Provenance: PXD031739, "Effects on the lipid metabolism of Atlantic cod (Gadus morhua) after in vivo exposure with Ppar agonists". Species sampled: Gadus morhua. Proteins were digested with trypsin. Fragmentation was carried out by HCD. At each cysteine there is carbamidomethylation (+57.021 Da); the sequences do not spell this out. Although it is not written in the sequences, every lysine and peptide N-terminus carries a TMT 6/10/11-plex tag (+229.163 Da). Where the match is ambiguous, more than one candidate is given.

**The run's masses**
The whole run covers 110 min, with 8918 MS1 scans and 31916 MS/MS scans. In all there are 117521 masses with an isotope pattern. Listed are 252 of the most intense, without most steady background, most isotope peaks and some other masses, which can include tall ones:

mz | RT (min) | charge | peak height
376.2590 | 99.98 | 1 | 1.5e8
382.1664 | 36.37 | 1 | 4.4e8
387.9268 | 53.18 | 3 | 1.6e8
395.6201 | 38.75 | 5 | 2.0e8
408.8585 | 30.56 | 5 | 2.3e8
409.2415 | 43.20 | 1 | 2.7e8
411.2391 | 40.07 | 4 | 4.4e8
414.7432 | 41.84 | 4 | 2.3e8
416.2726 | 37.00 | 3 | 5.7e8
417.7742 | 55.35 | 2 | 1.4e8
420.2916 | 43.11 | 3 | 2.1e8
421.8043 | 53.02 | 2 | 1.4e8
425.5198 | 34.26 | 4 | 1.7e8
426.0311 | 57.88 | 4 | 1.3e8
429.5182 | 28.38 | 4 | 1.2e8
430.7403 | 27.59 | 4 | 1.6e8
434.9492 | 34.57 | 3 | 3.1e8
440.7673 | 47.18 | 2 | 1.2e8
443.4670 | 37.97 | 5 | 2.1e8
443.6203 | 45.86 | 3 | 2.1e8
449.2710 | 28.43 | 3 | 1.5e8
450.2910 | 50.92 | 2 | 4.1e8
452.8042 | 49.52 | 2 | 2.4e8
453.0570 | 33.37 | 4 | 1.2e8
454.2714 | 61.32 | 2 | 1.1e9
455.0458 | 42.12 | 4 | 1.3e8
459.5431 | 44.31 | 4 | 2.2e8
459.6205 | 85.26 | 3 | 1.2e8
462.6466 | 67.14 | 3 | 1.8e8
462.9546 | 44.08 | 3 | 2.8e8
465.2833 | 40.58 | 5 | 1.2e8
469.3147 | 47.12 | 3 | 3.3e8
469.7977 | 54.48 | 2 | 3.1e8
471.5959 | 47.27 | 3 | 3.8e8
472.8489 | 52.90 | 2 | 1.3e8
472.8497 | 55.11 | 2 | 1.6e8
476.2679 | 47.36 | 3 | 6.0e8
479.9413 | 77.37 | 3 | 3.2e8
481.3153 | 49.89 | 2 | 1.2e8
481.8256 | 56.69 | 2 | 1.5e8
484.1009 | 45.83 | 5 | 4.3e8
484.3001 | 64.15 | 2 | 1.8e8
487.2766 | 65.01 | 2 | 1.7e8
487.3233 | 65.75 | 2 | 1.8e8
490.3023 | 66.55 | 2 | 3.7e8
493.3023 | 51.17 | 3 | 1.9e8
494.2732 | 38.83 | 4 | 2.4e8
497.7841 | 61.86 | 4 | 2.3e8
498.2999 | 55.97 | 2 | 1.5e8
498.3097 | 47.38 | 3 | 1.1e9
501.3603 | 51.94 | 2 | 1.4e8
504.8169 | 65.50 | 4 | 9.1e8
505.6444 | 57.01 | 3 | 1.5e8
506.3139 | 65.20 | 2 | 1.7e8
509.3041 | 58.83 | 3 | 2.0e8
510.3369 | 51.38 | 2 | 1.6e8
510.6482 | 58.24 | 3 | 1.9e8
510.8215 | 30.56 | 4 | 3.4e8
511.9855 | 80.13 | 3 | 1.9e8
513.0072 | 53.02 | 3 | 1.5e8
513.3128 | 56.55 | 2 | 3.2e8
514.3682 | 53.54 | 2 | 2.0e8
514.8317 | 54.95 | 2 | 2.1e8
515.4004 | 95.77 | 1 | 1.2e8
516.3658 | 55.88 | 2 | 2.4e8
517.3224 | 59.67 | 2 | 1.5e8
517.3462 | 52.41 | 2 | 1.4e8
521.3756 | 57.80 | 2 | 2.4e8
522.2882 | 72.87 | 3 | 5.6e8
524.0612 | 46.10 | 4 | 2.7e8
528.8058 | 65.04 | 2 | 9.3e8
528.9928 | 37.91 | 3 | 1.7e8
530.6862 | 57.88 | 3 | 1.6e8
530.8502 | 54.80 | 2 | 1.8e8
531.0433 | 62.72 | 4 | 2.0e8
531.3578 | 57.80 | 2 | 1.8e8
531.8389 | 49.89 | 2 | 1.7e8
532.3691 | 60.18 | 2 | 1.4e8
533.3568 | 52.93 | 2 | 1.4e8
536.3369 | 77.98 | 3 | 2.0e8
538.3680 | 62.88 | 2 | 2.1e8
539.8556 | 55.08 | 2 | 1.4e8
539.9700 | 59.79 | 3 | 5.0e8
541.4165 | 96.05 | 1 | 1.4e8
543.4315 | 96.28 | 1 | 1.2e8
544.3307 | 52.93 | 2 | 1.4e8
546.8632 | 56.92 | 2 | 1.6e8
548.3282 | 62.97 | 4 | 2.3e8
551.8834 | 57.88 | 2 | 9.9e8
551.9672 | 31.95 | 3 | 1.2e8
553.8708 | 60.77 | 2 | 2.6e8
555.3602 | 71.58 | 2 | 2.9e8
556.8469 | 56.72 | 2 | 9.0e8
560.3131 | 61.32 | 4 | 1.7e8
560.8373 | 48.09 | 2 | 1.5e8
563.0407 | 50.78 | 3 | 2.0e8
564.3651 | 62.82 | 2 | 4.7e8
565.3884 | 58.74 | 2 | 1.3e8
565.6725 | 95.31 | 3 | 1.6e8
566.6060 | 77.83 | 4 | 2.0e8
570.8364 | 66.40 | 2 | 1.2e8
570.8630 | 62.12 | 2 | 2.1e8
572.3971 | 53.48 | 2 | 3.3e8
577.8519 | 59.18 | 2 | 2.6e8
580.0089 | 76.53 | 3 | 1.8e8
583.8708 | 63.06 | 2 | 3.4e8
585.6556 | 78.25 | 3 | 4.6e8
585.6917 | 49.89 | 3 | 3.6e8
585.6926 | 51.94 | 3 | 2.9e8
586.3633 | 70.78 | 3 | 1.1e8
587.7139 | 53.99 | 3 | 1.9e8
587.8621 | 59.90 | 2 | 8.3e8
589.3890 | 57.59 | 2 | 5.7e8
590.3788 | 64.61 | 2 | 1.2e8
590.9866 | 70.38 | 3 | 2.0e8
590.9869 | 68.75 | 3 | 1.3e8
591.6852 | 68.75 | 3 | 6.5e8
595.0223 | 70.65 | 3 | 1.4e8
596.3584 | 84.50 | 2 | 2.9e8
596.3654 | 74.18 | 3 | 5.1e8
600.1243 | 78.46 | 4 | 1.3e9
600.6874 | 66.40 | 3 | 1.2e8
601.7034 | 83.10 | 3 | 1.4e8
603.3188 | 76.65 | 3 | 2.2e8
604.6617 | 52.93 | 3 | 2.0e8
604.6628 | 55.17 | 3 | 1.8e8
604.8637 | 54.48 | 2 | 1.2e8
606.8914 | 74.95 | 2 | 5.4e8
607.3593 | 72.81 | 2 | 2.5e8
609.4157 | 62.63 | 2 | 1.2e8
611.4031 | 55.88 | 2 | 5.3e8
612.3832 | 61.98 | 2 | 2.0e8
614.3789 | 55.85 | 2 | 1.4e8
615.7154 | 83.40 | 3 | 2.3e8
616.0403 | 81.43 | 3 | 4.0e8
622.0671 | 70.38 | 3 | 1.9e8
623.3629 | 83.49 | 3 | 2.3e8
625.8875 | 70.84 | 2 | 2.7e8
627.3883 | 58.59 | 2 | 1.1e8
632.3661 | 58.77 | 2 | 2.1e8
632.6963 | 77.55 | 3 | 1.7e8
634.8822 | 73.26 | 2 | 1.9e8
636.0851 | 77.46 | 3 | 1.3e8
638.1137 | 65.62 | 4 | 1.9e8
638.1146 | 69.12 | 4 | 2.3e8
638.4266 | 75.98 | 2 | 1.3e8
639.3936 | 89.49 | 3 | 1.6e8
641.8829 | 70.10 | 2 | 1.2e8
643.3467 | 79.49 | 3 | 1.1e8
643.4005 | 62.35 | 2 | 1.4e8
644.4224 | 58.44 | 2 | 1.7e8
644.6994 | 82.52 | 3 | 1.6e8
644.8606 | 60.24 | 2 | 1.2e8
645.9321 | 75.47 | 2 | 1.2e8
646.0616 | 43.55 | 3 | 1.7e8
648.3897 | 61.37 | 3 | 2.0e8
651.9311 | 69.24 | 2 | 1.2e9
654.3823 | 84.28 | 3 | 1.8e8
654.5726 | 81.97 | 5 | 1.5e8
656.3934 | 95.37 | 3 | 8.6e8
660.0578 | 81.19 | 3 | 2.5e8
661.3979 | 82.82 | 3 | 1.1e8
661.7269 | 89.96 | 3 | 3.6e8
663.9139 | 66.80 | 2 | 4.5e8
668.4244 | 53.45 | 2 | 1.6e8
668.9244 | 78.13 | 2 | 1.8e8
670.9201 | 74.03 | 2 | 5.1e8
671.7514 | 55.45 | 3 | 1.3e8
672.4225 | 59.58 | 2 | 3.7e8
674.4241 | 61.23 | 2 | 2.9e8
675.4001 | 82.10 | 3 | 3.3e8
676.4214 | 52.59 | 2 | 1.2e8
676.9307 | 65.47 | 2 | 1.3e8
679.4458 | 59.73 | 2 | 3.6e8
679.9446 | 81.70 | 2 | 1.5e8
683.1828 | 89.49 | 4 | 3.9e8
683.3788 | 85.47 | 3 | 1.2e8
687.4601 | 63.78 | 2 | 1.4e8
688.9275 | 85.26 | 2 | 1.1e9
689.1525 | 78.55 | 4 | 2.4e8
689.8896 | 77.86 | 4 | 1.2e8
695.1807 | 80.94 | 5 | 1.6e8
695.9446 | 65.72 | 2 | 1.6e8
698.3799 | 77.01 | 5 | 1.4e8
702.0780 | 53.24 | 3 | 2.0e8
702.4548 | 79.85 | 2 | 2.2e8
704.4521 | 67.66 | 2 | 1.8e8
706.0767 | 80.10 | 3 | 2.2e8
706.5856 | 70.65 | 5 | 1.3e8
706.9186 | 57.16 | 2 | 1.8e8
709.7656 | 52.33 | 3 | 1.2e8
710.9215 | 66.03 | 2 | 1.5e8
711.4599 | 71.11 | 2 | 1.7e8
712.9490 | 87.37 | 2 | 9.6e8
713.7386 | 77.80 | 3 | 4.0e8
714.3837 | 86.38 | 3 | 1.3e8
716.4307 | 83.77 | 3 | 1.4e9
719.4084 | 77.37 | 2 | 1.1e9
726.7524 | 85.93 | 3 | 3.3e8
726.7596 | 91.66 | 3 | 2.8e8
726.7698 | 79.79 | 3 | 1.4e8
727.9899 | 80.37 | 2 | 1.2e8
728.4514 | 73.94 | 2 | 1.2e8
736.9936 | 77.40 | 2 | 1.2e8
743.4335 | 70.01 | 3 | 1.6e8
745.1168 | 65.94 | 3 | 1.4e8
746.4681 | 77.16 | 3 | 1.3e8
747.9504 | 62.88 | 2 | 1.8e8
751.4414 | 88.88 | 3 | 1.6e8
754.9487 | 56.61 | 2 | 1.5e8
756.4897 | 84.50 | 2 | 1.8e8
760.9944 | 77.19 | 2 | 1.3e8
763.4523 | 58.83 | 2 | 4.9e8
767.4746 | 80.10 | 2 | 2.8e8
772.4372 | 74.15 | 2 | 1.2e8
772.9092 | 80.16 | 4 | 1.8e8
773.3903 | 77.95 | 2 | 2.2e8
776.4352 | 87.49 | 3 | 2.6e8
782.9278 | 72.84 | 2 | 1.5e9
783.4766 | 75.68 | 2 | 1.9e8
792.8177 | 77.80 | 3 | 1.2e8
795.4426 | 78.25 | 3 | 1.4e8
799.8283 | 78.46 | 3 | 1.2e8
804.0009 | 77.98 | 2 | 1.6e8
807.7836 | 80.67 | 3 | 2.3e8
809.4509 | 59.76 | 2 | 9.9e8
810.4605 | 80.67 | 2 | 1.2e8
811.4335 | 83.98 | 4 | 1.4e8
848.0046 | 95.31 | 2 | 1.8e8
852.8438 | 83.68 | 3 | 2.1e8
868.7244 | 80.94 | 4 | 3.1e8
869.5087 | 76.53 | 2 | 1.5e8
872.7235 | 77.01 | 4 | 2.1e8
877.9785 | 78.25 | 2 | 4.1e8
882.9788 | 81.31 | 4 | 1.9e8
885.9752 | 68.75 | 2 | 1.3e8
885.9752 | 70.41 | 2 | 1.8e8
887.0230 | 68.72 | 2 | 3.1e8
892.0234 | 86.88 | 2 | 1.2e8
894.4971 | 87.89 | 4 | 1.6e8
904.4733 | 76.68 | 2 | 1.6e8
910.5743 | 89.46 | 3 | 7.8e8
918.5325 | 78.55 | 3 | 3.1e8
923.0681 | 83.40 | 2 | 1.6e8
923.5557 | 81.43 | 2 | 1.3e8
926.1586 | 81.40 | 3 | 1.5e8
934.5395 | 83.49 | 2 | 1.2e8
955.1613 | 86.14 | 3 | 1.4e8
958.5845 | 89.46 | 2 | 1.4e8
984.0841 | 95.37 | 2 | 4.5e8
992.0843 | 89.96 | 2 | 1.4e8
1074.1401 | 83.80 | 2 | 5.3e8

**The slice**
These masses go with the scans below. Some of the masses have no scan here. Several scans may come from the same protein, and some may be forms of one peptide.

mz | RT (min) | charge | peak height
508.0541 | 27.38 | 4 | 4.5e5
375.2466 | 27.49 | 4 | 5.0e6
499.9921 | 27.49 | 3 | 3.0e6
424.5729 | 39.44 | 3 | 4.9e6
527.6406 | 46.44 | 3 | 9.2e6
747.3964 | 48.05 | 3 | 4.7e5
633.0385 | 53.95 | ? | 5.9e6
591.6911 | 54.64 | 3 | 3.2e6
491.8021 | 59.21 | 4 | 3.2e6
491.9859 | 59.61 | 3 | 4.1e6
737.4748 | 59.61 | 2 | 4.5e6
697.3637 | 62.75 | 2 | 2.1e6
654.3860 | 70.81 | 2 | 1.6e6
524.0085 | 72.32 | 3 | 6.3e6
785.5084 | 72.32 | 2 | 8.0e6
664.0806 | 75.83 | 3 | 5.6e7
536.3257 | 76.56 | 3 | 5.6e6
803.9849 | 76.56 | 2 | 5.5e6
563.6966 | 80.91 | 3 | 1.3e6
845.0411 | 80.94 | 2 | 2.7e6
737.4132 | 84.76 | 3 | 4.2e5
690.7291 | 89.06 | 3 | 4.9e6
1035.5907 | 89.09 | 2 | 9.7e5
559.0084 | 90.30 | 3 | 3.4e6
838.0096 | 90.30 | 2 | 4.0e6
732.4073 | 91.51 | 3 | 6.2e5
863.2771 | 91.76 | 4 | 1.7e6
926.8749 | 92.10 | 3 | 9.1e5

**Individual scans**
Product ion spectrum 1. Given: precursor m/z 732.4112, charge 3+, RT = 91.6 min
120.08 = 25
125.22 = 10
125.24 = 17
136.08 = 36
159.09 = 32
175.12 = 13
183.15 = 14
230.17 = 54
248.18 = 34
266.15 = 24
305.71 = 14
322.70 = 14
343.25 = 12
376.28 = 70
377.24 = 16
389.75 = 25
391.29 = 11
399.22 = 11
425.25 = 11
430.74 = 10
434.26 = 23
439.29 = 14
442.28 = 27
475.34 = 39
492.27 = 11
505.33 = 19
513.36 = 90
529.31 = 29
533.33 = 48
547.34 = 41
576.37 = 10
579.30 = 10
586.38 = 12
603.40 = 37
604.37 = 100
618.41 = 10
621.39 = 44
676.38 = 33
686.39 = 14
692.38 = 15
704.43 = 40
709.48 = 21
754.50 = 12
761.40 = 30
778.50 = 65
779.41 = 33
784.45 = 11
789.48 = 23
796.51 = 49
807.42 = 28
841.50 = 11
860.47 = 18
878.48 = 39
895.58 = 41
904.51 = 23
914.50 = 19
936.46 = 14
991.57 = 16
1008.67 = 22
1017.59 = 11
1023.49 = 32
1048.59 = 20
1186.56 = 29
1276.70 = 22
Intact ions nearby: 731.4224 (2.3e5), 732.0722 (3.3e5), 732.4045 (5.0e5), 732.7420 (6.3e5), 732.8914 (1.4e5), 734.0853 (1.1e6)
Candidates, best first:
* LGLPVSVLYSEMFSPIGR picked at isotope +1, probability 99%
Ion assignments:
| m/z | ion |
|---|---|
| 175.12 | y(1) |
| 442.28 | y(4) |
| 529.31 | y(5) |
| 676.38 | y(6) |
| 807.42 | y(7) |
| 936.46 | y(8) |
| 1023.49 | y(9) |
| 1186.56 | y(10) |
| 343.25 | b(1) |
| 513.36 | b(3) |
| 709.48 | b(5) |
| 796.51 | b(6) |
| 895.58 | b(7) |
| 1008.67 | b(8) |
| 425.25 | y(4)-NH3 |
| 778.50 | b(6)-H2O |
| 120.08 | immonium F |
| 136.08 | immonium Y |
| 230.17 | tag ion |

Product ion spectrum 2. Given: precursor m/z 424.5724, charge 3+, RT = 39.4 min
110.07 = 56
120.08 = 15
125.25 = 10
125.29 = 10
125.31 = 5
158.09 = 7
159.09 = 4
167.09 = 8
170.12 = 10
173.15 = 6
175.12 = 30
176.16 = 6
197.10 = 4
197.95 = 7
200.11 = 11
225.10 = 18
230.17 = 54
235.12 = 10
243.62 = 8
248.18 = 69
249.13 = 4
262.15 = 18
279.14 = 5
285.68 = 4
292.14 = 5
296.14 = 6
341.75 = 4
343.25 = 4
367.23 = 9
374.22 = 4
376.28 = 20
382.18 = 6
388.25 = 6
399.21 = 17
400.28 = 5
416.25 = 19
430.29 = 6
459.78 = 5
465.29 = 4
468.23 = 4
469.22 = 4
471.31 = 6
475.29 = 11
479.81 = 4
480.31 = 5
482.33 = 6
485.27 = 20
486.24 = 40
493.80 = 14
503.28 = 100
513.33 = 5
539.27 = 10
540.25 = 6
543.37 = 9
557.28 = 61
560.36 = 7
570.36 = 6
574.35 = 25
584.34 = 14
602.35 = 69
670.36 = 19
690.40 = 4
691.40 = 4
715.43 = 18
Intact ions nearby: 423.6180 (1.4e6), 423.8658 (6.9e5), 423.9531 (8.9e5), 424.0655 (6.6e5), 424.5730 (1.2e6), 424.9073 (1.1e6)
Candidates, best first:
* WSVLASHSR, probability 99%
Ion assignments:
| m/z | ion |
|---|---|
| 175.12 | y(1) |
| 262.15 | y(2) |
| 399.21 | y(3) |
| 200.11 | y(3)++ |
| 486.24 | y(4) |
| 243.62 | y(4)++ |
| 557.28 | y(5) |
| 279.14 | y(5)++ |
| 670.36 | y(6) |
| 416.25 | b(1) |
| 503.28 | b(2) |
| 602.35 | b(3) |
| 715.43 | b(4) |
| 158.09 | y(1)-NH3 |
| 382.18 | y(3)-NH3 |
| 468.23 | y(4)-H2O |
| 469.22 | y(4)-NH3 |
| 539.27 | y(5)-H2O |
| 540.25 | y(5)-NH3 |
| 485.27 | b(2)-H2O |
| 584.34 | b(3)-H2O |
| 388.25 | a(1) |
| 475.29 | a(2) |
| 574.35 | a(3) |
| 197.10 | internal SH-CO |
| 225.10 | internal SH |
| 296.14 | internal ASH |
| 110.07 | immonium H |
| 159.09 | immonium W |
| 230.17 | tag ion |

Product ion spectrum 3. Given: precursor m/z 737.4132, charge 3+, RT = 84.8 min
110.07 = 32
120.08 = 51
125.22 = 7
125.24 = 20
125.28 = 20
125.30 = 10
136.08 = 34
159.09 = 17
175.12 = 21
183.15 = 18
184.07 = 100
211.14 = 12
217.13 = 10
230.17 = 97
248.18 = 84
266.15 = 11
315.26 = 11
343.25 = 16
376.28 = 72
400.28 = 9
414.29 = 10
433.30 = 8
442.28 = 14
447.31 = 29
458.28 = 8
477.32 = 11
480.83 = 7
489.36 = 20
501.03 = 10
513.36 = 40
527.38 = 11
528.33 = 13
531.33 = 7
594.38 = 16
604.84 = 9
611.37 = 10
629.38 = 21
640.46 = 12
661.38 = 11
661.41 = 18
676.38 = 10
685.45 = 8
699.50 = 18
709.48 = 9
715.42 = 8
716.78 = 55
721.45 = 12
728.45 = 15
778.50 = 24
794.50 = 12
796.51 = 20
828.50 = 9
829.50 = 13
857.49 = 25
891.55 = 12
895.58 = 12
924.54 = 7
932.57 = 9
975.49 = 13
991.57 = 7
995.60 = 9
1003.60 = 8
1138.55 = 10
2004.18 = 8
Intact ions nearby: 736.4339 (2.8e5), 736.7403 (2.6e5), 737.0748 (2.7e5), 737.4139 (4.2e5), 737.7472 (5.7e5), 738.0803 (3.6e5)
Candidates, best first:
* LGLPVSVLYSEM(+15.99)FSPIGR, probability 75%
Ion assignments:
| m/z | ion |
|---|---|
| 175.12 | y(1) |
| 442.28 | y(4) |
| 676.38 | y(6) |
| 343.25 | b(1) |
| 400.28 | b(2) |
| 513.36 | b(3) |
| 709.48 | b(5) |
| 796.51 | b(6) |
| 895.58 | b(7) |
| 975.49 | y(9)-CH4SO |
| 1138.55 | y(10)-CH4SO |
| 778.50 | b(6)-H2O |
| 315.26 | a(1) |
| 120.08 | immonium F |
| 136.08 | immonium Y |
| 230.17 | tag ion |

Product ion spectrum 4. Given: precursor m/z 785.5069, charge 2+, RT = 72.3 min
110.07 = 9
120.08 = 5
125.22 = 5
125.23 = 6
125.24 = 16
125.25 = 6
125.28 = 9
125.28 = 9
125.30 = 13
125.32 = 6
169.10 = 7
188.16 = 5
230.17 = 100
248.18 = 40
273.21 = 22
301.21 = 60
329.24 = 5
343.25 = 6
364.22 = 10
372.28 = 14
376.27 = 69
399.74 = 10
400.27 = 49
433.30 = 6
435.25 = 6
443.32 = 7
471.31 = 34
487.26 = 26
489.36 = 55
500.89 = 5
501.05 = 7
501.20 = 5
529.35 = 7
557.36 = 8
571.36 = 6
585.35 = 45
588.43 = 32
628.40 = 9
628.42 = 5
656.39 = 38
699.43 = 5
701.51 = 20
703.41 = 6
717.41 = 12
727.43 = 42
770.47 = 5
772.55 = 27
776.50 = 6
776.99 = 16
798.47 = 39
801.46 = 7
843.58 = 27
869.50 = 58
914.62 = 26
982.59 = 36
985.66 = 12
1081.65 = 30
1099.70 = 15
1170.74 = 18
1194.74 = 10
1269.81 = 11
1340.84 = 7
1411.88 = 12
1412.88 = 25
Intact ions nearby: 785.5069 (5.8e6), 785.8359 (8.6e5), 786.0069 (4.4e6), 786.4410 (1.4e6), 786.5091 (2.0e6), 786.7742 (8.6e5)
Candidates, best first:
* AVANAAAALVLK, probability 99%
Ion assignments:
| m/z | ion |
|---|---|
| 376.27 | y(1) |
| 489.36 | y(2) |
| 588.43 | y(3) |
| 701.51 | y(4) |
| 772.55 | y(5) |
| 843.58 | y(6) |
| 914.62 | y(7) |
| 985.66 | y(8) |
| 1099.70 | y(9) |
| 1170.74 | y(10) |
| 1269.81 | y(11) |
| 301.21 | b(1) |
| 400.27 | b(2) |
| 471.31 | b(3) |
| 585.35 | b(4) |
| 656.39 | b(5) |
| 727.43 | b(6) |
| 798.47 | b(7) |
| 869.50 | b(8) |
| 982.59 | b(9) |
| 1081.65 | b(10) |
| 1194.74 | b(11) |
| 273.21 | a(1) |
| 372.28 | a(2) |
| 443.32 | a(3) |
| 557.36 | a(4) |
| 628.40 | a(5) |
| 699.43 | a(6) |
| 770.47 | a(7) |
| 776.50 | precursor-H2O++ |
| 776.99 | precursor-NH3++ |
| 230.17 | tag ion |

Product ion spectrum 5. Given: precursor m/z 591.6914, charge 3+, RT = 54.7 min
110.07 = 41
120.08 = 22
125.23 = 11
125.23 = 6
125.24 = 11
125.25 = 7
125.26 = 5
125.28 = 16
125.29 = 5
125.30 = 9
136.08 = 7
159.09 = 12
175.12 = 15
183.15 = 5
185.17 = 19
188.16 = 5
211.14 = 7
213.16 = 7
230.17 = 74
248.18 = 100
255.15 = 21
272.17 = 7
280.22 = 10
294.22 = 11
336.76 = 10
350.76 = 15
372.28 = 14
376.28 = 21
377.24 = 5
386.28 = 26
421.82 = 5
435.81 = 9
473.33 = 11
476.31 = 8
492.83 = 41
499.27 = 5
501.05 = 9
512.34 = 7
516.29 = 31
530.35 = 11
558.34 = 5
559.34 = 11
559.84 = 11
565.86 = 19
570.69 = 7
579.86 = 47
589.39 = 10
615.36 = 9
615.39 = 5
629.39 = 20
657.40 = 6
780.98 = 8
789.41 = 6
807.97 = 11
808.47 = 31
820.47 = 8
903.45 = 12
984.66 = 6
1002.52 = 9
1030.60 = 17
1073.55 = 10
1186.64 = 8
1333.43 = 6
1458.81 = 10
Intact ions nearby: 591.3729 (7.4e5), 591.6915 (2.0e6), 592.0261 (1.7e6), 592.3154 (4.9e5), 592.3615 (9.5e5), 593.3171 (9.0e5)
Candidates, best first: not identified

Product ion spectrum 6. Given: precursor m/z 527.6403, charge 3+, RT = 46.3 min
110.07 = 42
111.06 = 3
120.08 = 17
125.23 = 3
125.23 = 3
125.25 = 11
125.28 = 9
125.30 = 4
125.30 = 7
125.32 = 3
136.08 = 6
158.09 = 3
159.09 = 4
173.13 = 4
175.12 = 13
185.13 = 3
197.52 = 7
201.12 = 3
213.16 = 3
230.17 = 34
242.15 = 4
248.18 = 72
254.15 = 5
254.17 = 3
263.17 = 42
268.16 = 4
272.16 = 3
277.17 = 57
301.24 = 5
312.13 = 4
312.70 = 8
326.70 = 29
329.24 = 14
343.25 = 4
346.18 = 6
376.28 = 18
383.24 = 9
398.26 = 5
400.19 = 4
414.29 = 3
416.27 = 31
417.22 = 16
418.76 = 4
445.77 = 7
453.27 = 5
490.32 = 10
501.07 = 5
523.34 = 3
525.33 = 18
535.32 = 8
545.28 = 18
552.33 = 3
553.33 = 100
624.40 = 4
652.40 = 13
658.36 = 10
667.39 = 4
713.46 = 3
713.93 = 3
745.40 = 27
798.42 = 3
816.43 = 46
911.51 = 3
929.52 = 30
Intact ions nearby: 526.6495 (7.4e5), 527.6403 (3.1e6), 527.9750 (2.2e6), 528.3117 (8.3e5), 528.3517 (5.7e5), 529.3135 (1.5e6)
Candidates, best first:
* VSHVLASLQAGNR, probability 99%
Ion assignments:
| m/z | ion |
|---|---|
| 175.12 | y(1) |
| 346.18 | y(3) |
| 417.22 | y(4) |
| 545.28 | y(5) |
| 658.36 | y(6) |
| 745.40 | y(7) |
| 816.43 | y(8) |
| 929.52 | y(9) |
| 329.24 | b(1) |
| 416.27 | b(2) |
| 553.33 | b(3) |
| 277.17 | b(3)++ |
| 652.40 | b(4) |
| 326.70 | b(4)++ |
| 383.24 | b(5)++ |
| 418.76 | b(6)++ |
| 158.09 | y(1)-NH3 |
| 400.19 | y(4)-NH3 |
| 798.42 | y(8)-H2O |
| 911.51 | y(9)-H2O |
| 398.26 | b(2)-H2O |
| 535.32 | b(3)-H2O |
| 268.16 | b(3)-H2O++ |
| 453.27 | b(7)-H2O++ |
| 301.24 | a(1) |
| 525.33 | a(3) |
| 624.40 | a(4) |
| 173.13 | internal SL-CO |
| 185.13 | internal LA |
| 201.12 | internal SL |
| 213.16 | internal VL |
| 242.15 | internal LQ |
| 254.15 | internal LAS-H2O |
| 272.16 | internal LAS |
| 110.07 | immonium H |
| 230.17 | tag ion |

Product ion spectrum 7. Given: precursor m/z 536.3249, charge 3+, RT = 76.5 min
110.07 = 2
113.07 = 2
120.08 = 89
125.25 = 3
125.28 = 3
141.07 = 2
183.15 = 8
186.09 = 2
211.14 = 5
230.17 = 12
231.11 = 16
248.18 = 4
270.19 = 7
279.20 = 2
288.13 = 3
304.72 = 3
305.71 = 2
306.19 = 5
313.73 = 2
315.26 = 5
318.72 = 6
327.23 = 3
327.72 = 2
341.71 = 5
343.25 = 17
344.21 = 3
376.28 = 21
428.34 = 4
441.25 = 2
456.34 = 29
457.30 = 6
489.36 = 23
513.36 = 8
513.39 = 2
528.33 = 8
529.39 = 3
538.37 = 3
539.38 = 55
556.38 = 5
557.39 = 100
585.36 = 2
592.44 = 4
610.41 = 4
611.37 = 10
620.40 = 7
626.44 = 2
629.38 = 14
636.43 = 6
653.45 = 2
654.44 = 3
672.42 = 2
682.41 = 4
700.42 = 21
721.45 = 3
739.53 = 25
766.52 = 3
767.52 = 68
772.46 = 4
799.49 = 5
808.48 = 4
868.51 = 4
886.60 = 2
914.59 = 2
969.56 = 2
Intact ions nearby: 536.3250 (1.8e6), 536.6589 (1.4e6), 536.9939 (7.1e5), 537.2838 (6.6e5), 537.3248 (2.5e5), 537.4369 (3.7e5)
Candidates, best first:
* NLATAVSTMLK, probability 99%
Ion assignments:
| m/z | ion |
|---|---|
| 376.28 | y(1) |
| 489.36 | y(2) |
| 620.40 | y(3) |
| 721.45 | y(4) |
| 808.48 | y(5) |
| 344.21 | b(1) |
| 457.30 | b(2) |
| 528.33 | b(3) |
| 629.38 | b(4) |
| 700.42 | b(5) |
| 799.49 | b(6) |
| 611.37 | b(4)-H2O |
| 682.41 | b(5)-H2O |
| 868.51 | b(7)-H2O |
| 969.56 | b(8)-H2O |
| 672.42 | a(5) |
| 230.17 | tag ion |

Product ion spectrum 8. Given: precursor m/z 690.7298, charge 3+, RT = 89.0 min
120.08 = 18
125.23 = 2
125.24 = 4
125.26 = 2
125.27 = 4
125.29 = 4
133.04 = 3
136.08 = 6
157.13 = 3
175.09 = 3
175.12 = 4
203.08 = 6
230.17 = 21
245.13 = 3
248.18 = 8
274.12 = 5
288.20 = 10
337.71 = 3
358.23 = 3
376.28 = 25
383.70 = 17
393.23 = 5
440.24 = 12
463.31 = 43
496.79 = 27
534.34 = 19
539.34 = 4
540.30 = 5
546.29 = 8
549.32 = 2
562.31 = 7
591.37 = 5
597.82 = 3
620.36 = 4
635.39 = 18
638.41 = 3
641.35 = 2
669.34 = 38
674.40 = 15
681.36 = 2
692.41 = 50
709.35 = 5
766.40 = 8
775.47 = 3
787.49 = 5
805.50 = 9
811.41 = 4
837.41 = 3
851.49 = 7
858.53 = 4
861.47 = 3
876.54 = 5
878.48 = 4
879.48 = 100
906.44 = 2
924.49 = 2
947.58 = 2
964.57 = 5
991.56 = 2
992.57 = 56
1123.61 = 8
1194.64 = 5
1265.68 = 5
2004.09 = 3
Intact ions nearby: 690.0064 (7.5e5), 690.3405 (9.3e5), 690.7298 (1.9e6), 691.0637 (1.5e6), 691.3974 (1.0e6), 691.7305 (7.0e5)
Candidates, best first:
* YFEPLIMAAIGTASK, probability 99%
Ion assignments:
| m/z | ion |
|---|---|
| 376.28 | y(1) |
| 463.31 | y(2) |
| 534.34 | y(3) |
| 635.39 | y(4) |
| 692.41 | y(5) |
| 805.50 | y(6) |
| 876.54 | y(7) |
| 947.58 | y(8) |
| 393.23 | b(1) |
| 540.30 | b(2) |
| 669.34 | b(3) |
| 766.40 | b(4) |
| 879.48 | b(5) |
| 992.57 | b(6) |
| 1123.61 | b(7) |
| 1194.64 | b(8) |
| 1265.68 | b(9) |
| 674.40 | y(5)-H2O |
| 337.71 | y(5)-H2O++ |
| 787.49 | y(6)-H2O |
| 858.53 | y(7)-H2O |
| 861.47 | b(5)-H2O |
| 641.35 | a(3) |
| 851.49 | a(5) |
| 964.57 | a(6) |
| 175.09 | internal MA-CO |
| 203.08 | internal MA |
| 245.13 | internal IM |
| 274.12 | internal MAA |
| 120.08 | immonium F |
| 136.08 | immonium Y |
| 230.17 | tag ion |
Probable co-eluting peptide: YGVAFSEAFLNQAAALVHVYK (4+, m/z 689.88): y(2) 539.34, b(3) 549.32, b(4) 620.36, y(3) 638.41, y(4) 775.47

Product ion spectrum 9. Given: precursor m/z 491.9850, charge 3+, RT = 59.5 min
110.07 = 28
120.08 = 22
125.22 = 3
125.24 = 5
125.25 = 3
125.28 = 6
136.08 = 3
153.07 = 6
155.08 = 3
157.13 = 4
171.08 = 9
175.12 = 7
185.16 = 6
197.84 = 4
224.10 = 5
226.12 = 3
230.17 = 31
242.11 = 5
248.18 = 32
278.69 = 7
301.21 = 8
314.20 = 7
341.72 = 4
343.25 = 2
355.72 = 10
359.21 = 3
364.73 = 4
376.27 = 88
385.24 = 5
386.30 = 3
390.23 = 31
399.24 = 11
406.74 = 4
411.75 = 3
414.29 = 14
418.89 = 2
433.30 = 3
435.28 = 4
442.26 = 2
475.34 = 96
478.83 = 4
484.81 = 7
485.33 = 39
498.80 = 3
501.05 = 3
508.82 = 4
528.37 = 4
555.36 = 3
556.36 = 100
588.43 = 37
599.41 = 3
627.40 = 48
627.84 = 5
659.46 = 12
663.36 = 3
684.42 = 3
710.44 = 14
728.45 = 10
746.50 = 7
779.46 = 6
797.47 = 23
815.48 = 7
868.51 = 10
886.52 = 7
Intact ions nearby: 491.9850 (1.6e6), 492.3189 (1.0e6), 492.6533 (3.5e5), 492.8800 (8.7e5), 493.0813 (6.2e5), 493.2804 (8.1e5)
Candidates, best first:
* AIAAATSALVK, probability 99%
Ion assignments:
| m/z | ion |
|---|---|
| 376.27 | y(1) |
| 475.34 | y(2) |
| 588.43 | y(3) |
| 659.46 | y(4) |
| 746.50 | y(5) |
| 301.21 | b(1) |
| 414.29 | b(2) |
| 485.33 | b(3) |
| 556.36 | b(4) |
| 627.40 | b(5) |
| 728.45 | b(6) |
| 815.48 | b(7) |
| 886.52 | b(8) |
| 710.44 | b(6)-H2O |
| 797.47 | b(7)-H2O |
| 868.51 | b(8)-H2O |
| 386.30 | a(2) |
| 528.37 | a(4) |
| 599.41 | a(5) |
| 230.17 | tag ion |

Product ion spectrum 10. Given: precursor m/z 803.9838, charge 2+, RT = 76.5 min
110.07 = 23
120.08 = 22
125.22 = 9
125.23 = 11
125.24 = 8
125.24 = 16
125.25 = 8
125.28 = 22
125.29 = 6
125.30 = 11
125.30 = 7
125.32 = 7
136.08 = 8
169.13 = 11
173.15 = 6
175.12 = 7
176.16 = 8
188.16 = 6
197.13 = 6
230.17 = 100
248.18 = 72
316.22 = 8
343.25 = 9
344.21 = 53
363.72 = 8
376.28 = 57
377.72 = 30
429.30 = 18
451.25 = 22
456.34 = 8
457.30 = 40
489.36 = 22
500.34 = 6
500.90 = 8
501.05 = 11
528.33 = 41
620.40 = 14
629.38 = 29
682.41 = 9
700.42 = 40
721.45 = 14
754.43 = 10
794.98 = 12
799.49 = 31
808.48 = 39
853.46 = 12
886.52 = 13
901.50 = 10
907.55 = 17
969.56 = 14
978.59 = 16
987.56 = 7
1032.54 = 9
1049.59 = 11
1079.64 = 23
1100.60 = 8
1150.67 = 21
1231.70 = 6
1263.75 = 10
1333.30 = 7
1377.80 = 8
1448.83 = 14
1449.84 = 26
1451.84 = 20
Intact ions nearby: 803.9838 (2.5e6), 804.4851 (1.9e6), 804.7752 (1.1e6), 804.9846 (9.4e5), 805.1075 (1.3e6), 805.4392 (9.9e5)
The same neutral mass as scan 7, in a different charge state and at about the same time. Shared peaks include scan 7's b(4), b(5), b(6), y(1), y(2), y(3), y(4) and y(5).
Candidates, best first:
* NLATAVSTMLK, probability 99%
Ion assignments:
| m/z | ion |
|---|---|
| 376.28 | y(1) |
| 489.36 | y(2) |
| 620.40 | y(3) |
| 721.45 | y(4) |
| 808.48 | y(5) |
| 907.55 | y(6) |
| 978.59 | y(7) |
| 1079.64 | y(8) |
| 1150.67 | y(9) |
| 1263.75 | y(10) |
| 344.21 | b(1) |
| 457.30 | b(2) |
| 528.33 | b(3) |
| 629.38 | b(4) |
| 700.42 | b(5) |
| 799.49 | b(6) |
| 886.52 | b(7) |
| 987.56 | b(8) |
| 1231.70 | b(10) |
| 682.41 | b(5)-H2O |
| 969.56 | b(8)-H2O |
| 1100.60 | b(9)-H2O |
| 316.22 | a(1) |
| 429.30 | a(2) |
| 500.34 | a(3) |
| 794.98 | precursor-H2O++ |
| 230.17 | tag ion |

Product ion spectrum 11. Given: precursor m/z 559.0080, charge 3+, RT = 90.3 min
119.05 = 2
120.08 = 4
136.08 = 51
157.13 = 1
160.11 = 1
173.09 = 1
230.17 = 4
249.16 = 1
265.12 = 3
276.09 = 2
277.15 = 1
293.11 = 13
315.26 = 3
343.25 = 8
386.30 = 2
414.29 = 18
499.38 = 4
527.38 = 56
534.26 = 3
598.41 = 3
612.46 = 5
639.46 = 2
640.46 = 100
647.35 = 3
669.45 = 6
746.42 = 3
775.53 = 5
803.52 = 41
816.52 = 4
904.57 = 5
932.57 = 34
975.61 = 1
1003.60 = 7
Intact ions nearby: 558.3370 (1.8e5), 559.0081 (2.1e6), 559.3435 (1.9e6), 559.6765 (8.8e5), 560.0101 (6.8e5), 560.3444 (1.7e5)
Candidates, best first:
* ILAAAFIVLTNSGR, probability 95%
Ion assignments:
| m/z | ion |
|---|---|
| 534.26 | y(5) |
| 647.35 | y(6) |
| 746.42 | y(7) |
| 343.25 | b(1) |
| 527.38 | b(3) |
| 598.41 | b(4) |
| 669.45 | b(5) |
| 816.52 | b(6) |
| 315.26 | a(1) |
| 499.38 | a(3) |
| 120.08 | immonium F |
| 230.17 | tag ion |

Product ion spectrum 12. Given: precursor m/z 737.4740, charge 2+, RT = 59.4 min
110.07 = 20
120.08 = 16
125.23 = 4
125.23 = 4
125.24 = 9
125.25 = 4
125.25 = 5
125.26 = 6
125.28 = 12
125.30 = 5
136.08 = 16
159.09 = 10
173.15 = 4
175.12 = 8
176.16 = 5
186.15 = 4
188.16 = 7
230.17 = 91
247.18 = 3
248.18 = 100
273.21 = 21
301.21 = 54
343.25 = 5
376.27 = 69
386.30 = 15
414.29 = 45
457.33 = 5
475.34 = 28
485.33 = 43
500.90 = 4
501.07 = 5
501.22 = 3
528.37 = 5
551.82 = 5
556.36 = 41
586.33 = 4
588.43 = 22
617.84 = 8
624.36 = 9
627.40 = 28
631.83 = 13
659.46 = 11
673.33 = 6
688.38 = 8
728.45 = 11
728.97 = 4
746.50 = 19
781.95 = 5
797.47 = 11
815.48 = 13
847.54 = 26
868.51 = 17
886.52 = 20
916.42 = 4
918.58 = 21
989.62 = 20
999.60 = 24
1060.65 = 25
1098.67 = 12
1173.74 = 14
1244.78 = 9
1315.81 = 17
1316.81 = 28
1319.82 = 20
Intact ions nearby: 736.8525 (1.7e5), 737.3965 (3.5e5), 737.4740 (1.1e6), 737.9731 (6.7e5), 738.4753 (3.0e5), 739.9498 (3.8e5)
The same neutral mass as scan 9, in a different charge state and at about the same time. The peaks in common include that scan's b(6), b(7), b(8), y(1), y(2), y(3), y(4) and y(5).
Candidates, best first:
* AIAAATSALVK, probability 99%
Ion assignments:
| m/z | ion |
|---|---|
| 376.27 | y(1) |
| 475.34 | y(2) |
| 588.43 | y(3) |
| 659.46 | y(4) |
| 746.50 | y(5) |
| 847.54 | y(6) |
| 918.58 | y(7) |
| 989.62 | y(8) |
| 1060.65 | y(9) |
| 1173.74 | y(10) |
| 301.21 | b(1) |
| 414.29 | b(2) |
| 485.33 | b(3) |
| 556.36 | b(4) |
| 627.40 | b(5) |
| 728.45 | b(6) |
| 815.48 | b(7) |
| 886.52 | b(8) |
| 999.60 | b(9) |
| 1098.67 | b(10) |
| 797.47 | b(7)-H2O |
| 868.51 | b(8)-H2O |
| 273.21 | a(1) |
| 386.30 | a(2) |
| 457.33 | a(3) |
| 528.37 | a(4) |
| 230.17 | tag ion |

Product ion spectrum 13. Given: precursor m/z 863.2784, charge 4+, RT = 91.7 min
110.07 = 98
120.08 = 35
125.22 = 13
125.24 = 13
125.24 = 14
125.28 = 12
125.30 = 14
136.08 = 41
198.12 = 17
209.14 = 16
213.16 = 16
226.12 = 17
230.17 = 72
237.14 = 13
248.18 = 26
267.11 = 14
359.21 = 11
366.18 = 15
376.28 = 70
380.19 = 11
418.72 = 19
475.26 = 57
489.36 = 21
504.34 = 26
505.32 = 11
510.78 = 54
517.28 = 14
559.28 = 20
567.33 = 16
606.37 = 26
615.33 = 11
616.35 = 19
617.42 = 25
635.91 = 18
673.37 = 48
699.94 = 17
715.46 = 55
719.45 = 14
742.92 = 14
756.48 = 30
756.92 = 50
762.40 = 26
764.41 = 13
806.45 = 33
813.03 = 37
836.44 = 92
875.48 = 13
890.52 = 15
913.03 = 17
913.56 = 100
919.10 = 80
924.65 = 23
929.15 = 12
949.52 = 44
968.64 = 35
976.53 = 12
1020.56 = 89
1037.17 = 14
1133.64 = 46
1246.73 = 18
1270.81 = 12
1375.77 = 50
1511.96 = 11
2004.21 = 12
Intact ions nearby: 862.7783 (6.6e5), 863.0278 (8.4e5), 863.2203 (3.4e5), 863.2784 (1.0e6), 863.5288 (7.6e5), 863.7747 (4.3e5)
Candidates, best first:
* ESAVGYLALLEHVLVIIQKPTPELK picked at isotope +2, probability 99%
Ion assignments:
| m/z | ion |
|---|---|
| 376.28 | y(1) |
| 489.36 | y(2) |
| 715.46 | y(4) |
| 913.56 | y(6) |
| 1270.81 | y(7) |
| 635.91 | y(7)++ |
| 699.94 | y(8)++ |
| 1511.96 | y(9) |
| 756.48 | y(9)++ |
| 813.03 | y(10)++ |
| 919.10 | y(12)++ |
| 968.64 | y(13)++ |
| 1037.17 | y(14)++ |
| 359.21 | b(1) |
| 517.28 | b(3) |
| 616.35 | b(4) |
| 673.37 | b(5) |
| 836.44 | b(6) |
| 949.52 | b(7) |
| 1020.56 | b(8) |
| 1133.64 | b(9) |
| 1246.73 | b(10) |
| 1375.77 | b(11) |
| 756.92 | b(12)++ |
| 806.45 | b(13)++ |
| 209.14 | internal HV-CO |
| 213.16 | internal VL |
| 237.14 | internal HV |
| 267.11 | internal EH |
| 366.18 | internal EHV |
| 380.19 | internal LEH |
| 110.07 | immonium H |
| 136.08 | immonium Y |
| 230.17 | tag ion |

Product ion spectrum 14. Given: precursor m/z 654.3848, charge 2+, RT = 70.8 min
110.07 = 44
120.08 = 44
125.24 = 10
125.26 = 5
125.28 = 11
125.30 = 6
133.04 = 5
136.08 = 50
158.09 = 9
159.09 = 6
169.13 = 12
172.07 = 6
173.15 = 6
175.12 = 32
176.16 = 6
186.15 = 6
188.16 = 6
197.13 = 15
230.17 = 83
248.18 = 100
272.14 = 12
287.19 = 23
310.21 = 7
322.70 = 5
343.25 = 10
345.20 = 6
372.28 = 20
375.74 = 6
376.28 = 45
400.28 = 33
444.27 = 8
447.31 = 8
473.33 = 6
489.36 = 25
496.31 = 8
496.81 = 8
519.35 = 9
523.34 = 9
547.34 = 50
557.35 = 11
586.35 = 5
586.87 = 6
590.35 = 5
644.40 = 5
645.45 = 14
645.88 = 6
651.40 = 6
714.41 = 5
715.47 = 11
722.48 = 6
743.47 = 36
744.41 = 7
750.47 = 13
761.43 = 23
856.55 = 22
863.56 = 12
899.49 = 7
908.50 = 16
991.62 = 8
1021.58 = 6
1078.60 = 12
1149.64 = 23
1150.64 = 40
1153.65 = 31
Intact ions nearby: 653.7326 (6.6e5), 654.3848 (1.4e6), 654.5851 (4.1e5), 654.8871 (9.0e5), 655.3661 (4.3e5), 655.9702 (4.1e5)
Candidates, best first:
* GIFPVLYNR, probability 99%
Ion assignments:
| m/z | ion |
|---|---|
| 175.12 | y(1) |
| 761.43 | y(6) |
| 908.50 | y(7) |
| 1021.58 | y(8) |
| 287.19 | b(1) |
| 400.28 | b(2) |
| 547.34 | b(3) |
| 644.40 | b(4) |
| 743.47 | b(5) |
| 856.55 | b(6) |
| 158.09 | y(1)-NH3 |
| 272.14 | y(2)-NH3 |
| 744.41 | y(6)-NH3 |
| 372.28 | a(2) |
| 519.35 | a(3) |
| 715.47 | a(5) |
| 645.88 | precursor-NH3++ |
| 310.21 | internal PVL |
| 120.08 | immonium F |
| 136.08 | immonium Y |
| 230.17 | tag ion |

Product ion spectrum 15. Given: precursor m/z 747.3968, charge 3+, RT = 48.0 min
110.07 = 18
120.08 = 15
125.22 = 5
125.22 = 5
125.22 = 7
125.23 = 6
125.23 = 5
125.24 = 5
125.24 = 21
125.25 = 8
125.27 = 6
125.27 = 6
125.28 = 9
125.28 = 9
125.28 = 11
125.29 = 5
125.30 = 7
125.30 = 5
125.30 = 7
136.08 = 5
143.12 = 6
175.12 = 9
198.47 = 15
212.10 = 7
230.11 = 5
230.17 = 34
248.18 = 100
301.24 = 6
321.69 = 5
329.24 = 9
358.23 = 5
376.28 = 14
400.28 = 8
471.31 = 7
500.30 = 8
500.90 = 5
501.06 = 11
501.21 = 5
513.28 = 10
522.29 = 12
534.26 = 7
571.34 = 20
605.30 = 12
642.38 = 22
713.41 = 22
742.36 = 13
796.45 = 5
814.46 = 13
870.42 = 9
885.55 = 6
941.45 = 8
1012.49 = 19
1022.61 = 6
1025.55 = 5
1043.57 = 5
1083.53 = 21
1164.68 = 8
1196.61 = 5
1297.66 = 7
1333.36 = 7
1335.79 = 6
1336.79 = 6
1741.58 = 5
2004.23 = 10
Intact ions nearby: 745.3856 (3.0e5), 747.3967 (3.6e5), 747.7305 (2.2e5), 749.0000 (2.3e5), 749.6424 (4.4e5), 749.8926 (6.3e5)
Candidates, best first:
* QAAAAATQTIAAAQHAASSNR picked at isotope +1, probability 99%
Ion assignments:
| m/z | ion |
|---|---|
| 175.12 | y(1) |
| 534.26 | y(5) |
| 605.30 | y(6) |
| 742.36 | y(7) |
| 870.42 | y(8) |
| 941.45 | y(9) |
| 1012.49 | y(10) |
| 1083.53 | y(11) |
| 1196.61 | y(12) |
| 1297.66 | y(13) |
| 358.23 | b(1) |
| 500.30 | b(3) |
| 571.34 | b(4) |
| 642.38 | b(5) |
| 713.41 | b(6) |
| 814.46 | b(7) |
| 1043.57 | b(9) |
| 796.45 | b(7)-H2O |
| 1025.55 | b(9)-H2O |
| 212.10 | internal AAS-H2O |
| 230.11 | internal AAS |
| 110.07 | immonium H |
| 230.17 | tag ion |

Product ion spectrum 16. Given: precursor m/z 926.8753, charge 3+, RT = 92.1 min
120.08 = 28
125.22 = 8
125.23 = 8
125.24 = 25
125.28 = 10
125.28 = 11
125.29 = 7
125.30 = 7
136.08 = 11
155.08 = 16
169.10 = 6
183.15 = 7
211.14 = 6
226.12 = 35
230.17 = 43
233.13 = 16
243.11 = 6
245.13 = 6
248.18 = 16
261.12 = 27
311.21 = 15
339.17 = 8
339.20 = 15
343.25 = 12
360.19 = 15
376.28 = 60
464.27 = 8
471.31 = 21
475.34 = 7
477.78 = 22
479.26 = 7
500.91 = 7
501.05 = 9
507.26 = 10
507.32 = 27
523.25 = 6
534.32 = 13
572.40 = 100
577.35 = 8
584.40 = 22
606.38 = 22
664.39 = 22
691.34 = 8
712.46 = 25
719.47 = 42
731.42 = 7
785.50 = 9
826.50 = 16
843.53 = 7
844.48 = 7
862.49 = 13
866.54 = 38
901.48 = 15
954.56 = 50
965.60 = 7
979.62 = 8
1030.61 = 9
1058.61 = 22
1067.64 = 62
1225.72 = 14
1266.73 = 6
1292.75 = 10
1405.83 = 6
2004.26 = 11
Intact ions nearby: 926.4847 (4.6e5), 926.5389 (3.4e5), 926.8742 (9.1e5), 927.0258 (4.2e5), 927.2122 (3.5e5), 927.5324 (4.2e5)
Candidates, best first:
* IQIQNQLPGAIFPYVFFPVK picked at isotope +1, probability 99%
Ion assignments:
| m/z | ion |
|---|---|
| 376.28 | y(1) |
| 475.34 | y(2) |
| 572.40 | y(3) |
| 719.47 | y(4) |
| 866.54 | y(5) |
| 965.60 | y(6) |
| 1225.72 | y(8) |
| 343.25 | b(1) |
| 471.31 | b(2) |
| 584.40 | b(3) |
| 712.46 | b(4) |
| 826.50 | b(5) |
| 954.56 | b(6) |
| 1067.64 | b(7) |
| 1292.75 | b(10) |
| 1405.83 | b(11) |
| 155.08 | internal PG |
| 183.15 | internal LP-CO |
| 211.14 | internal LP |
| 226.12 | internal PGA |
| 233.13 | internal PY-CO |
| 243.11 | internal QN |
| 245.13 | internal FP |
| 261.12 | internal PY |
| 339.20 | internal QLP |
| 360.19 | internal PYV |
| 507.26 | internal FPYV |
| 120.08 | immonium F |
| 136.08 | immonium Y |
| 230.17 | tag ion |

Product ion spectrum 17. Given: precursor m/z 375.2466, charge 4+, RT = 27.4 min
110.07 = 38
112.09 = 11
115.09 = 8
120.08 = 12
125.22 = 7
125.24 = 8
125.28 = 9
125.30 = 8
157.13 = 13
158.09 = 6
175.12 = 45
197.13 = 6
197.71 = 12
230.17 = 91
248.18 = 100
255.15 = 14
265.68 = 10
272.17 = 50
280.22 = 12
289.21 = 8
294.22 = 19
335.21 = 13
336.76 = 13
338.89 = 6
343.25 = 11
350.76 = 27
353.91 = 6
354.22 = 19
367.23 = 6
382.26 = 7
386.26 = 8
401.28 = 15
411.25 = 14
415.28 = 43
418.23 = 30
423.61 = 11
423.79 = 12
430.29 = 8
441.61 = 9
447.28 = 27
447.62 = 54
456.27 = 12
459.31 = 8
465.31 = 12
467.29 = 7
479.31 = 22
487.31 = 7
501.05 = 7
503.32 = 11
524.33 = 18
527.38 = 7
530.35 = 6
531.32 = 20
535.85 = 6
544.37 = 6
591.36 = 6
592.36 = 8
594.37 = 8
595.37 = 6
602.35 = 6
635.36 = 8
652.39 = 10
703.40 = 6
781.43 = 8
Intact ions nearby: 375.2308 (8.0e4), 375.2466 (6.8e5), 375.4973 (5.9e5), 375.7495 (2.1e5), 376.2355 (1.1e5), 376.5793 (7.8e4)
Candidates, best first:
* KLEQLRPR, probability 99%
Ion assignments:
| m/z | ion |
|---|---|
| 175.12 | y(1) |
| 272.17 | y(2) |
| 335.21 | y(5)++ |
| 456.27 | y(7)++ |
| 294.22 | b(1)++ |
| 350.76 | b(2)++ |
| 415.28 | b(3)++ |
| 479.31 | b(4)++ |
| 535.85 | b(5)++ |
| 158.09 | y(1)-NH3 |
| 255.15 | y(2)-NH3 |
| 411.25 | y(3)-NH3 |
| 524.33 | y(4)-NH3 |
| 652.39 | y(5)-NH3 |
| 781.43 | y(6)-NH3 |
| 112.09 | immonium R-NH3 |
| 230.17 | tag ion |

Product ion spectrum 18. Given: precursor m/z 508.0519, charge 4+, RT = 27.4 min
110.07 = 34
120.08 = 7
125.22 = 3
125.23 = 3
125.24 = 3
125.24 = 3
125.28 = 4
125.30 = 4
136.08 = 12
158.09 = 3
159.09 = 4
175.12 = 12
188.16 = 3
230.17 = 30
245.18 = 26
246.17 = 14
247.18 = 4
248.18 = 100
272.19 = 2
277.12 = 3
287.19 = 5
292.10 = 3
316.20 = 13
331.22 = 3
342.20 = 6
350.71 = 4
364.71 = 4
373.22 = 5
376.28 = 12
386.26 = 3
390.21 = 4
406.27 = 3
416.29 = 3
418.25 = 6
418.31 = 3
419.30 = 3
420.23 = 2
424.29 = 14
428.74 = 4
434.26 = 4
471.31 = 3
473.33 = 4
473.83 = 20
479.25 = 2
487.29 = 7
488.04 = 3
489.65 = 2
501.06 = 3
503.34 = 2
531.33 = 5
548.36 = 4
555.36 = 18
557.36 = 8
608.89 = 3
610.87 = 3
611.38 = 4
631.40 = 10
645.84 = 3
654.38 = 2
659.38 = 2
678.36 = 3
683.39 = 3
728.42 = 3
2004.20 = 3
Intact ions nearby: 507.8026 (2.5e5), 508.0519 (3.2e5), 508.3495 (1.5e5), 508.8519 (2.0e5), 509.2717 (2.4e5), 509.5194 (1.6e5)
Candidates, best first:
* TSLM(+15.99)NQYVNKK, probability 90%
Ion assignments:
| m/z | ion |
|---|---|
| 376.28 | y(1) |
| 245.18 | y(2)+++ |
| 424.29 | y(3)++ |
| 473.83 | y(4)++ |
| 555.36 | y(5)++ |
| 331.22 | b(1) |
| 418.25 | b(2) |
| 531.33 | b(3) |
| 610.87 | y(6)-NH3++ |
| 728.42 | b(5)-CH4SO |
| 503.34 | a(3) |
| 136.08 | immonium Y |
| 230.17 | tag ion |
| 611.38 | y(6)-NH3++ isotope |

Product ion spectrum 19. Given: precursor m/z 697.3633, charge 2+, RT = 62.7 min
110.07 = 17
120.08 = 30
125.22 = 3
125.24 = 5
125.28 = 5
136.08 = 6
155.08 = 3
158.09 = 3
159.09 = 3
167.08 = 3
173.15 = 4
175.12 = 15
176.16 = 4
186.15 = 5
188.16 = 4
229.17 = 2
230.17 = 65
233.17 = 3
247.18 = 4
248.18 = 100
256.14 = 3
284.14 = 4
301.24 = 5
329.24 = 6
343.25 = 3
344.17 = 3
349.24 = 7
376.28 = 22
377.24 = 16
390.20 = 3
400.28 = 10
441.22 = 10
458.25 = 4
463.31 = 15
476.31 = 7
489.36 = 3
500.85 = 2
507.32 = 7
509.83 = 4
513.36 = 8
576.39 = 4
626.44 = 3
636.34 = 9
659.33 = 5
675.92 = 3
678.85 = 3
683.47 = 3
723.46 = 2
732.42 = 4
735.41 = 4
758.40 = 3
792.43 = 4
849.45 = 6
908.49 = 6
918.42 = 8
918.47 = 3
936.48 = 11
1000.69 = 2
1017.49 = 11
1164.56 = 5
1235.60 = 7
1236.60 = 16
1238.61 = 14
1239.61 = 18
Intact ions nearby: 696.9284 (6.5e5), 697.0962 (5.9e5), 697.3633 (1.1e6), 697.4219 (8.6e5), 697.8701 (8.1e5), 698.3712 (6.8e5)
Candidates, best first:
* FVCVGGSPWR, probability 99%
Ion assignments:
| m/z | ion |
|---|---|
| 175.12 | y(1) |
| 458.25 | y(3) |
| 659.33 | y(6) |
| 758.40 | y(7) |
| 918.42 | y(8) |
| 1017.49 | y(9) |
| 377.24 | b(1) |
| 476.31 | b(2) |
| 636.34 | b(3) |
| 735.41 | b(4) |
| 792.43 | b(5) |
| 849.45 | b(6) |
| 936.48 | b(7) |
| 158.09 | y(1)-NH3 |
| 344.17 | y(2)-NH3 |
| 441.22 | y(3)-NH3 |
| 918.47 | b(7)-H2O |
| 349.24 | a(1) |
| 908.49 | a(7) |
| 120.08 | immonium F |
| 159.09 | immonium W |
| 230.17 | tag ion |

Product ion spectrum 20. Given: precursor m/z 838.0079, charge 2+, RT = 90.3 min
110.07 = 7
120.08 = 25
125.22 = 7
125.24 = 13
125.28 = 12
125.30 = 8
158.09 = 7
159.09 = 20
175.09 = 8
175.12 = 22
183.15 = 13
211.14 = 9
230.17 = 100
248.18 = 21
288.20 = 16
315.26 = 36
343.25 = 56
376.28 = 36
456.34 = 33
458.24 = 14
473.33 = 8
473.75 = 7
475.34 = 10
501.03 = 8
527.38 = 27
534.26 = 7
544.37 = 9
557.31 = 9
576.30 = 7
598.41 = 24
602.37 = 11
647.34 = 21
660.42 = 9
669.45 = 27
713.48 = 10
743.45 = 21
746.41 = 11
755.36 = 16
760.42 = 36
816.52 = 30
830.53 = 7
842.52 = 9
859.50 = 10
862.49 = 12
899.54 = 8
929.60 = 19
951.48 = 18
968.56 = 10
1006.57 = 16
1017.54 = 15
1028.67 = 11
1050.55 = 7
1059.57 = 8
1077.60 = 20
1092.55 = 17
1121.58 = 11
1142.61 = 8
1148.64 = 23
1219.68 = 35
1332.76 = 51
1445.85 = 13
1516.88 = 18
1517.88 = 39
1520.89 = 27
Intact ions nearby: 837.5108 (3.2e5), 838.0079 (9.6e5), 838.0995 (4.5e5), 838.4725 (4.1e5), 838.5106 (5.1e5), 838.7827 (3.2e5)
Same neutral mass as scan 11, at another charge and at about the same time. Shared peaks include that scan's b(1), b(3), b(4), b(5), b(6), y(5) and y(7).
Candidates, best first:
* ILAAAFIVLTNSGR, probability 99%
Ion assignments:
| m/z | ion |
|---|---|
| 175.12 | y(1) |
| 534.26 | y(5) |
| 746.41 | y(7) |
| 859.50 | y(8) |
| 1006.57 | y(9) |
| 1077.60 | y(10) |
| 1148.64 | y(11) |
| 1219.68 | y(12) |
| 1332.76 | y(13) |
| 343.25 | b(1) |
| 456.34 | b(2) |
| 527.38 | b(3) |
| 598.41 | b(4) |
| 669.45 | b(5) |
| 816.52 | b(6) |
| 929.60 | b(7) |
| 1028.67 | b(8) |
| 158.09 | y(1)-NH3 |
| 315.26 | a(1) |
| 120.08 | immonium F |
| 230.17 | tag ion |

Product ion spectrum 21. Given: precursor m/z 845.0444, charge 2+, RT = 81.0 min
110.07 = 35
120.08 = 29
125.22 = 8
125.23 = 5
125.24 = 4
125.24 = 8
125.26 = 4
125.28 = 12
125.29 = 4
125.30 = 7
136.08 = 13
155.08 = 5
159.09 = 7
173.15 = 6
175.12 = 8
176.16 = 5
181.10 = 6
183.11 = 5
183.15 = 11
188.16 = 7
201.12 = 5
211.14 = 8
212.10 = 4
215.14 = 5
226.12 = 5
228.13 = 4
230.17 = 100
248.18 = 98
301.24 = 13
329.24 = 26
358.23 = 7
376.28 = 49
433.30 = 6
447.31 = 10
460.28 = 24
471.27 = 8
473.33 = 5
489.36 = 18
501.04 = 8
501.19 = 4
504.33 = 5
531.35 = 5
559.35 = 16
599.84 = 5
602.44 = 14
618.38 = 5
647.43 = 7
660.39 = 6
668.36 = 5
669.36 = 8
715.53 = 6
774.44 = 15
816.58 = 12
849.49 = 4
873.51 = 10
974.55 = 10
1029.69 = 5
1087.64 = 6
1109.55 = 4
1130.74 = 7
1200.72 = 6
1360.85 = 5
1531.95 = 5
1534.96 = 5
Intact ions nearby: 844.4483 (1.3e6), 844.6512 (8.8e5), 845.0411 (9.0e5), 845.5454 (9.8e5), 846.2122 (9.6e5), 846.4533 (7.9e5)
Candidates, best first:
* VMVTNVTLLLK, probability 99%
Ion assignments:
| m/z | ion |
|---|---|
| 376.28 | y(1) |
| 489.36 | y(2) |
| 602.44 | y(3) |
| 715.53 | y(4) |
| 816.58 | y(5) |
| 1029.69 | y(7) |
| 1130.74 | y(8) |
| 1360.85 | y(10) |
| 329.24 | b(1) |
| 460.28 | b(2) |
| 559.35 | b(3) |
| 660.39 | b(4) |
| 774.44 | b(5) |
| 873.51 | b(6) |
| 974.55 | b(7) |
| 1087.64 | b(8) |
| 1200.72 | b(9) |
| 301.24 | a(1) |
| 531.35 | a(3) |
| 230.17 | tag ion |

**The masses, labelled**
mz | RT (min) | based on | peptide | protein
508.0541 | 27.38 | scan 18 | TSLM(+15.99)NQYVNKK | Ras-related protein Rab-7a (A0A8C5CWJ2)
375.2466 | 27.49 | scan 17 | KLEQLRPR | Talin 1 (A0A8C5F7V3)
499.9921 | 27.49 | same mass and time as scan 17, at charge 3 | KLEQLRPR | Talin 1 (A0A8C5F7V3)
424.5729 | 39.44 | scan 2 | WSVLASHSR | Talin 1 (A0A8C5F7V3)
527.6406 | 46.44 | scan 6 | VSHVLASLQAGNR | Talin 1 (A0A8C5F7V3)
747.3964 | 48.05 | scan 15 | QAAAAATQTIAAAQHAASSNR picked at isotope +1 | Talin 1 (A0A8C5F7V3)
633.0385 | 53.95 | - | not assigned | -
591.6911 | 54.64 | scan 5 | not assigned | -
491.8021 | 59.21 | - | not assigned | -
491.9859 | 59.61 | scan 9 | AIAAATSALVK | Talin 1 (A0A8C5F7V3)
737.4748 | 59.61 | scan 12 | AIAAATSALVK | Talin 1 (A0A8C5F7V3)
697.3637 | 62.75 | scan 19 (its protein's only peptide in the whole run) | FVCVGGSPWR | Uridine phosphorylase (A0A8C4ZGL5) (rests on one peptide)
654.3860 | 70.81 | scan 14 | GIFPVLYNR | pkma
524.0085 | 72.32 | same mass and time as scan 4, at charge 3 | AVANAAAALVLK | Talin 1 (A0A8C5F7V3)
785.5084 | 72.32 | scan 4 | AVANAAAALVLK | Talin 1 (A0A8C5F7V3)
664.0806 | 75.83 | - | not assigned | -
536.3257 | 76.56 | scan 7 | NLATAVSTMLK | Talin 1 (A0A8C5F7V3)
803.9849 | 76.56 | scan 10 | NLATAVSTMLK | Talin 1 (A0A8C5F7V3)
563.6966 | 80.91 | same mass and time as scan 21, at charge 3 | VMVTNVTLLLK | Talin 1 (A0A8C5F7V3)
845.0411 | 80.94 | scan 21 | VMVTNVTLLLK | Talin 1 (A0A8C5F7V3)
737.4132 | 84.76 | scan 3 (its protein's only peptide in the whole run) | LGLPVSVLYSEM(+15.99)FSPIGR (uncertain) | VPS13A, if the peptide is right (rests on one peptide)
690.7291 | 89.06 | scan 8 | YFEPLIMAAIGTASK | Talin 1 (A0A8C5F7V3)
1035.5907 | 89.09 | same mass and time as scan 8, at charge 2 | YFEPLIMAAIGTASK | Talin 1 (A0A8C5F7V3)
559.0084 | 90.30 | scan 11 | ILAAAFIVLTNSGR | pkma
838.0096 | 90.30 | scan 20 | ILAAAFIVLTNSGR | pkma
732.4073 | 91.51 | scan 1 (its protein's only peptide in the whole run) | LGLPVSVLYSEMFSPIGR picked at isotope +1 | VPS13A (rests on one peptide)
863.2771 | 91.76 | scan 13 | ESAVGYLALLEHVLVIIQKPTPELK picked at isotope +2 | Talin 1 (A0A8C5F7V3)
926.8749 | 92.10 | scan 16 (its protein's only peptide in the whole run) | IQIQNQLPGAIFPYVFFPVK picked at isotope +1 | VPS13A (rests on one peptide)

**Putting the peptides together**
- Scans 1 and 16: 2 peptides of Vacuolar protein sorting 13 homolog A (VPS13A, A0A8C5F4Z8). These scans cover residues 1887-1904 and 2681-2700 of its 3191 residues. Scan 3 may belong here too.
- Scans 2, 4, 6, 7, 8, 9, 10, 12, 13, 15, 17 and 21: 10 peptides of Talin 1 (A0A8C5F7V3). These scans cover residues 614-624, 687-698, 936-956, 1642-1650, 1749-1763, 1972-1984, 2131-2141, 2253-2277, 2333-2340 and 2362-2372 of its 2553 residues.
- Scans 11, 14 and 20: 2 peptides of Pyruvate kinase (pkma, A0A8C5BNE0). These scans cover residues 530-543 and 575-583 of its 638 residues.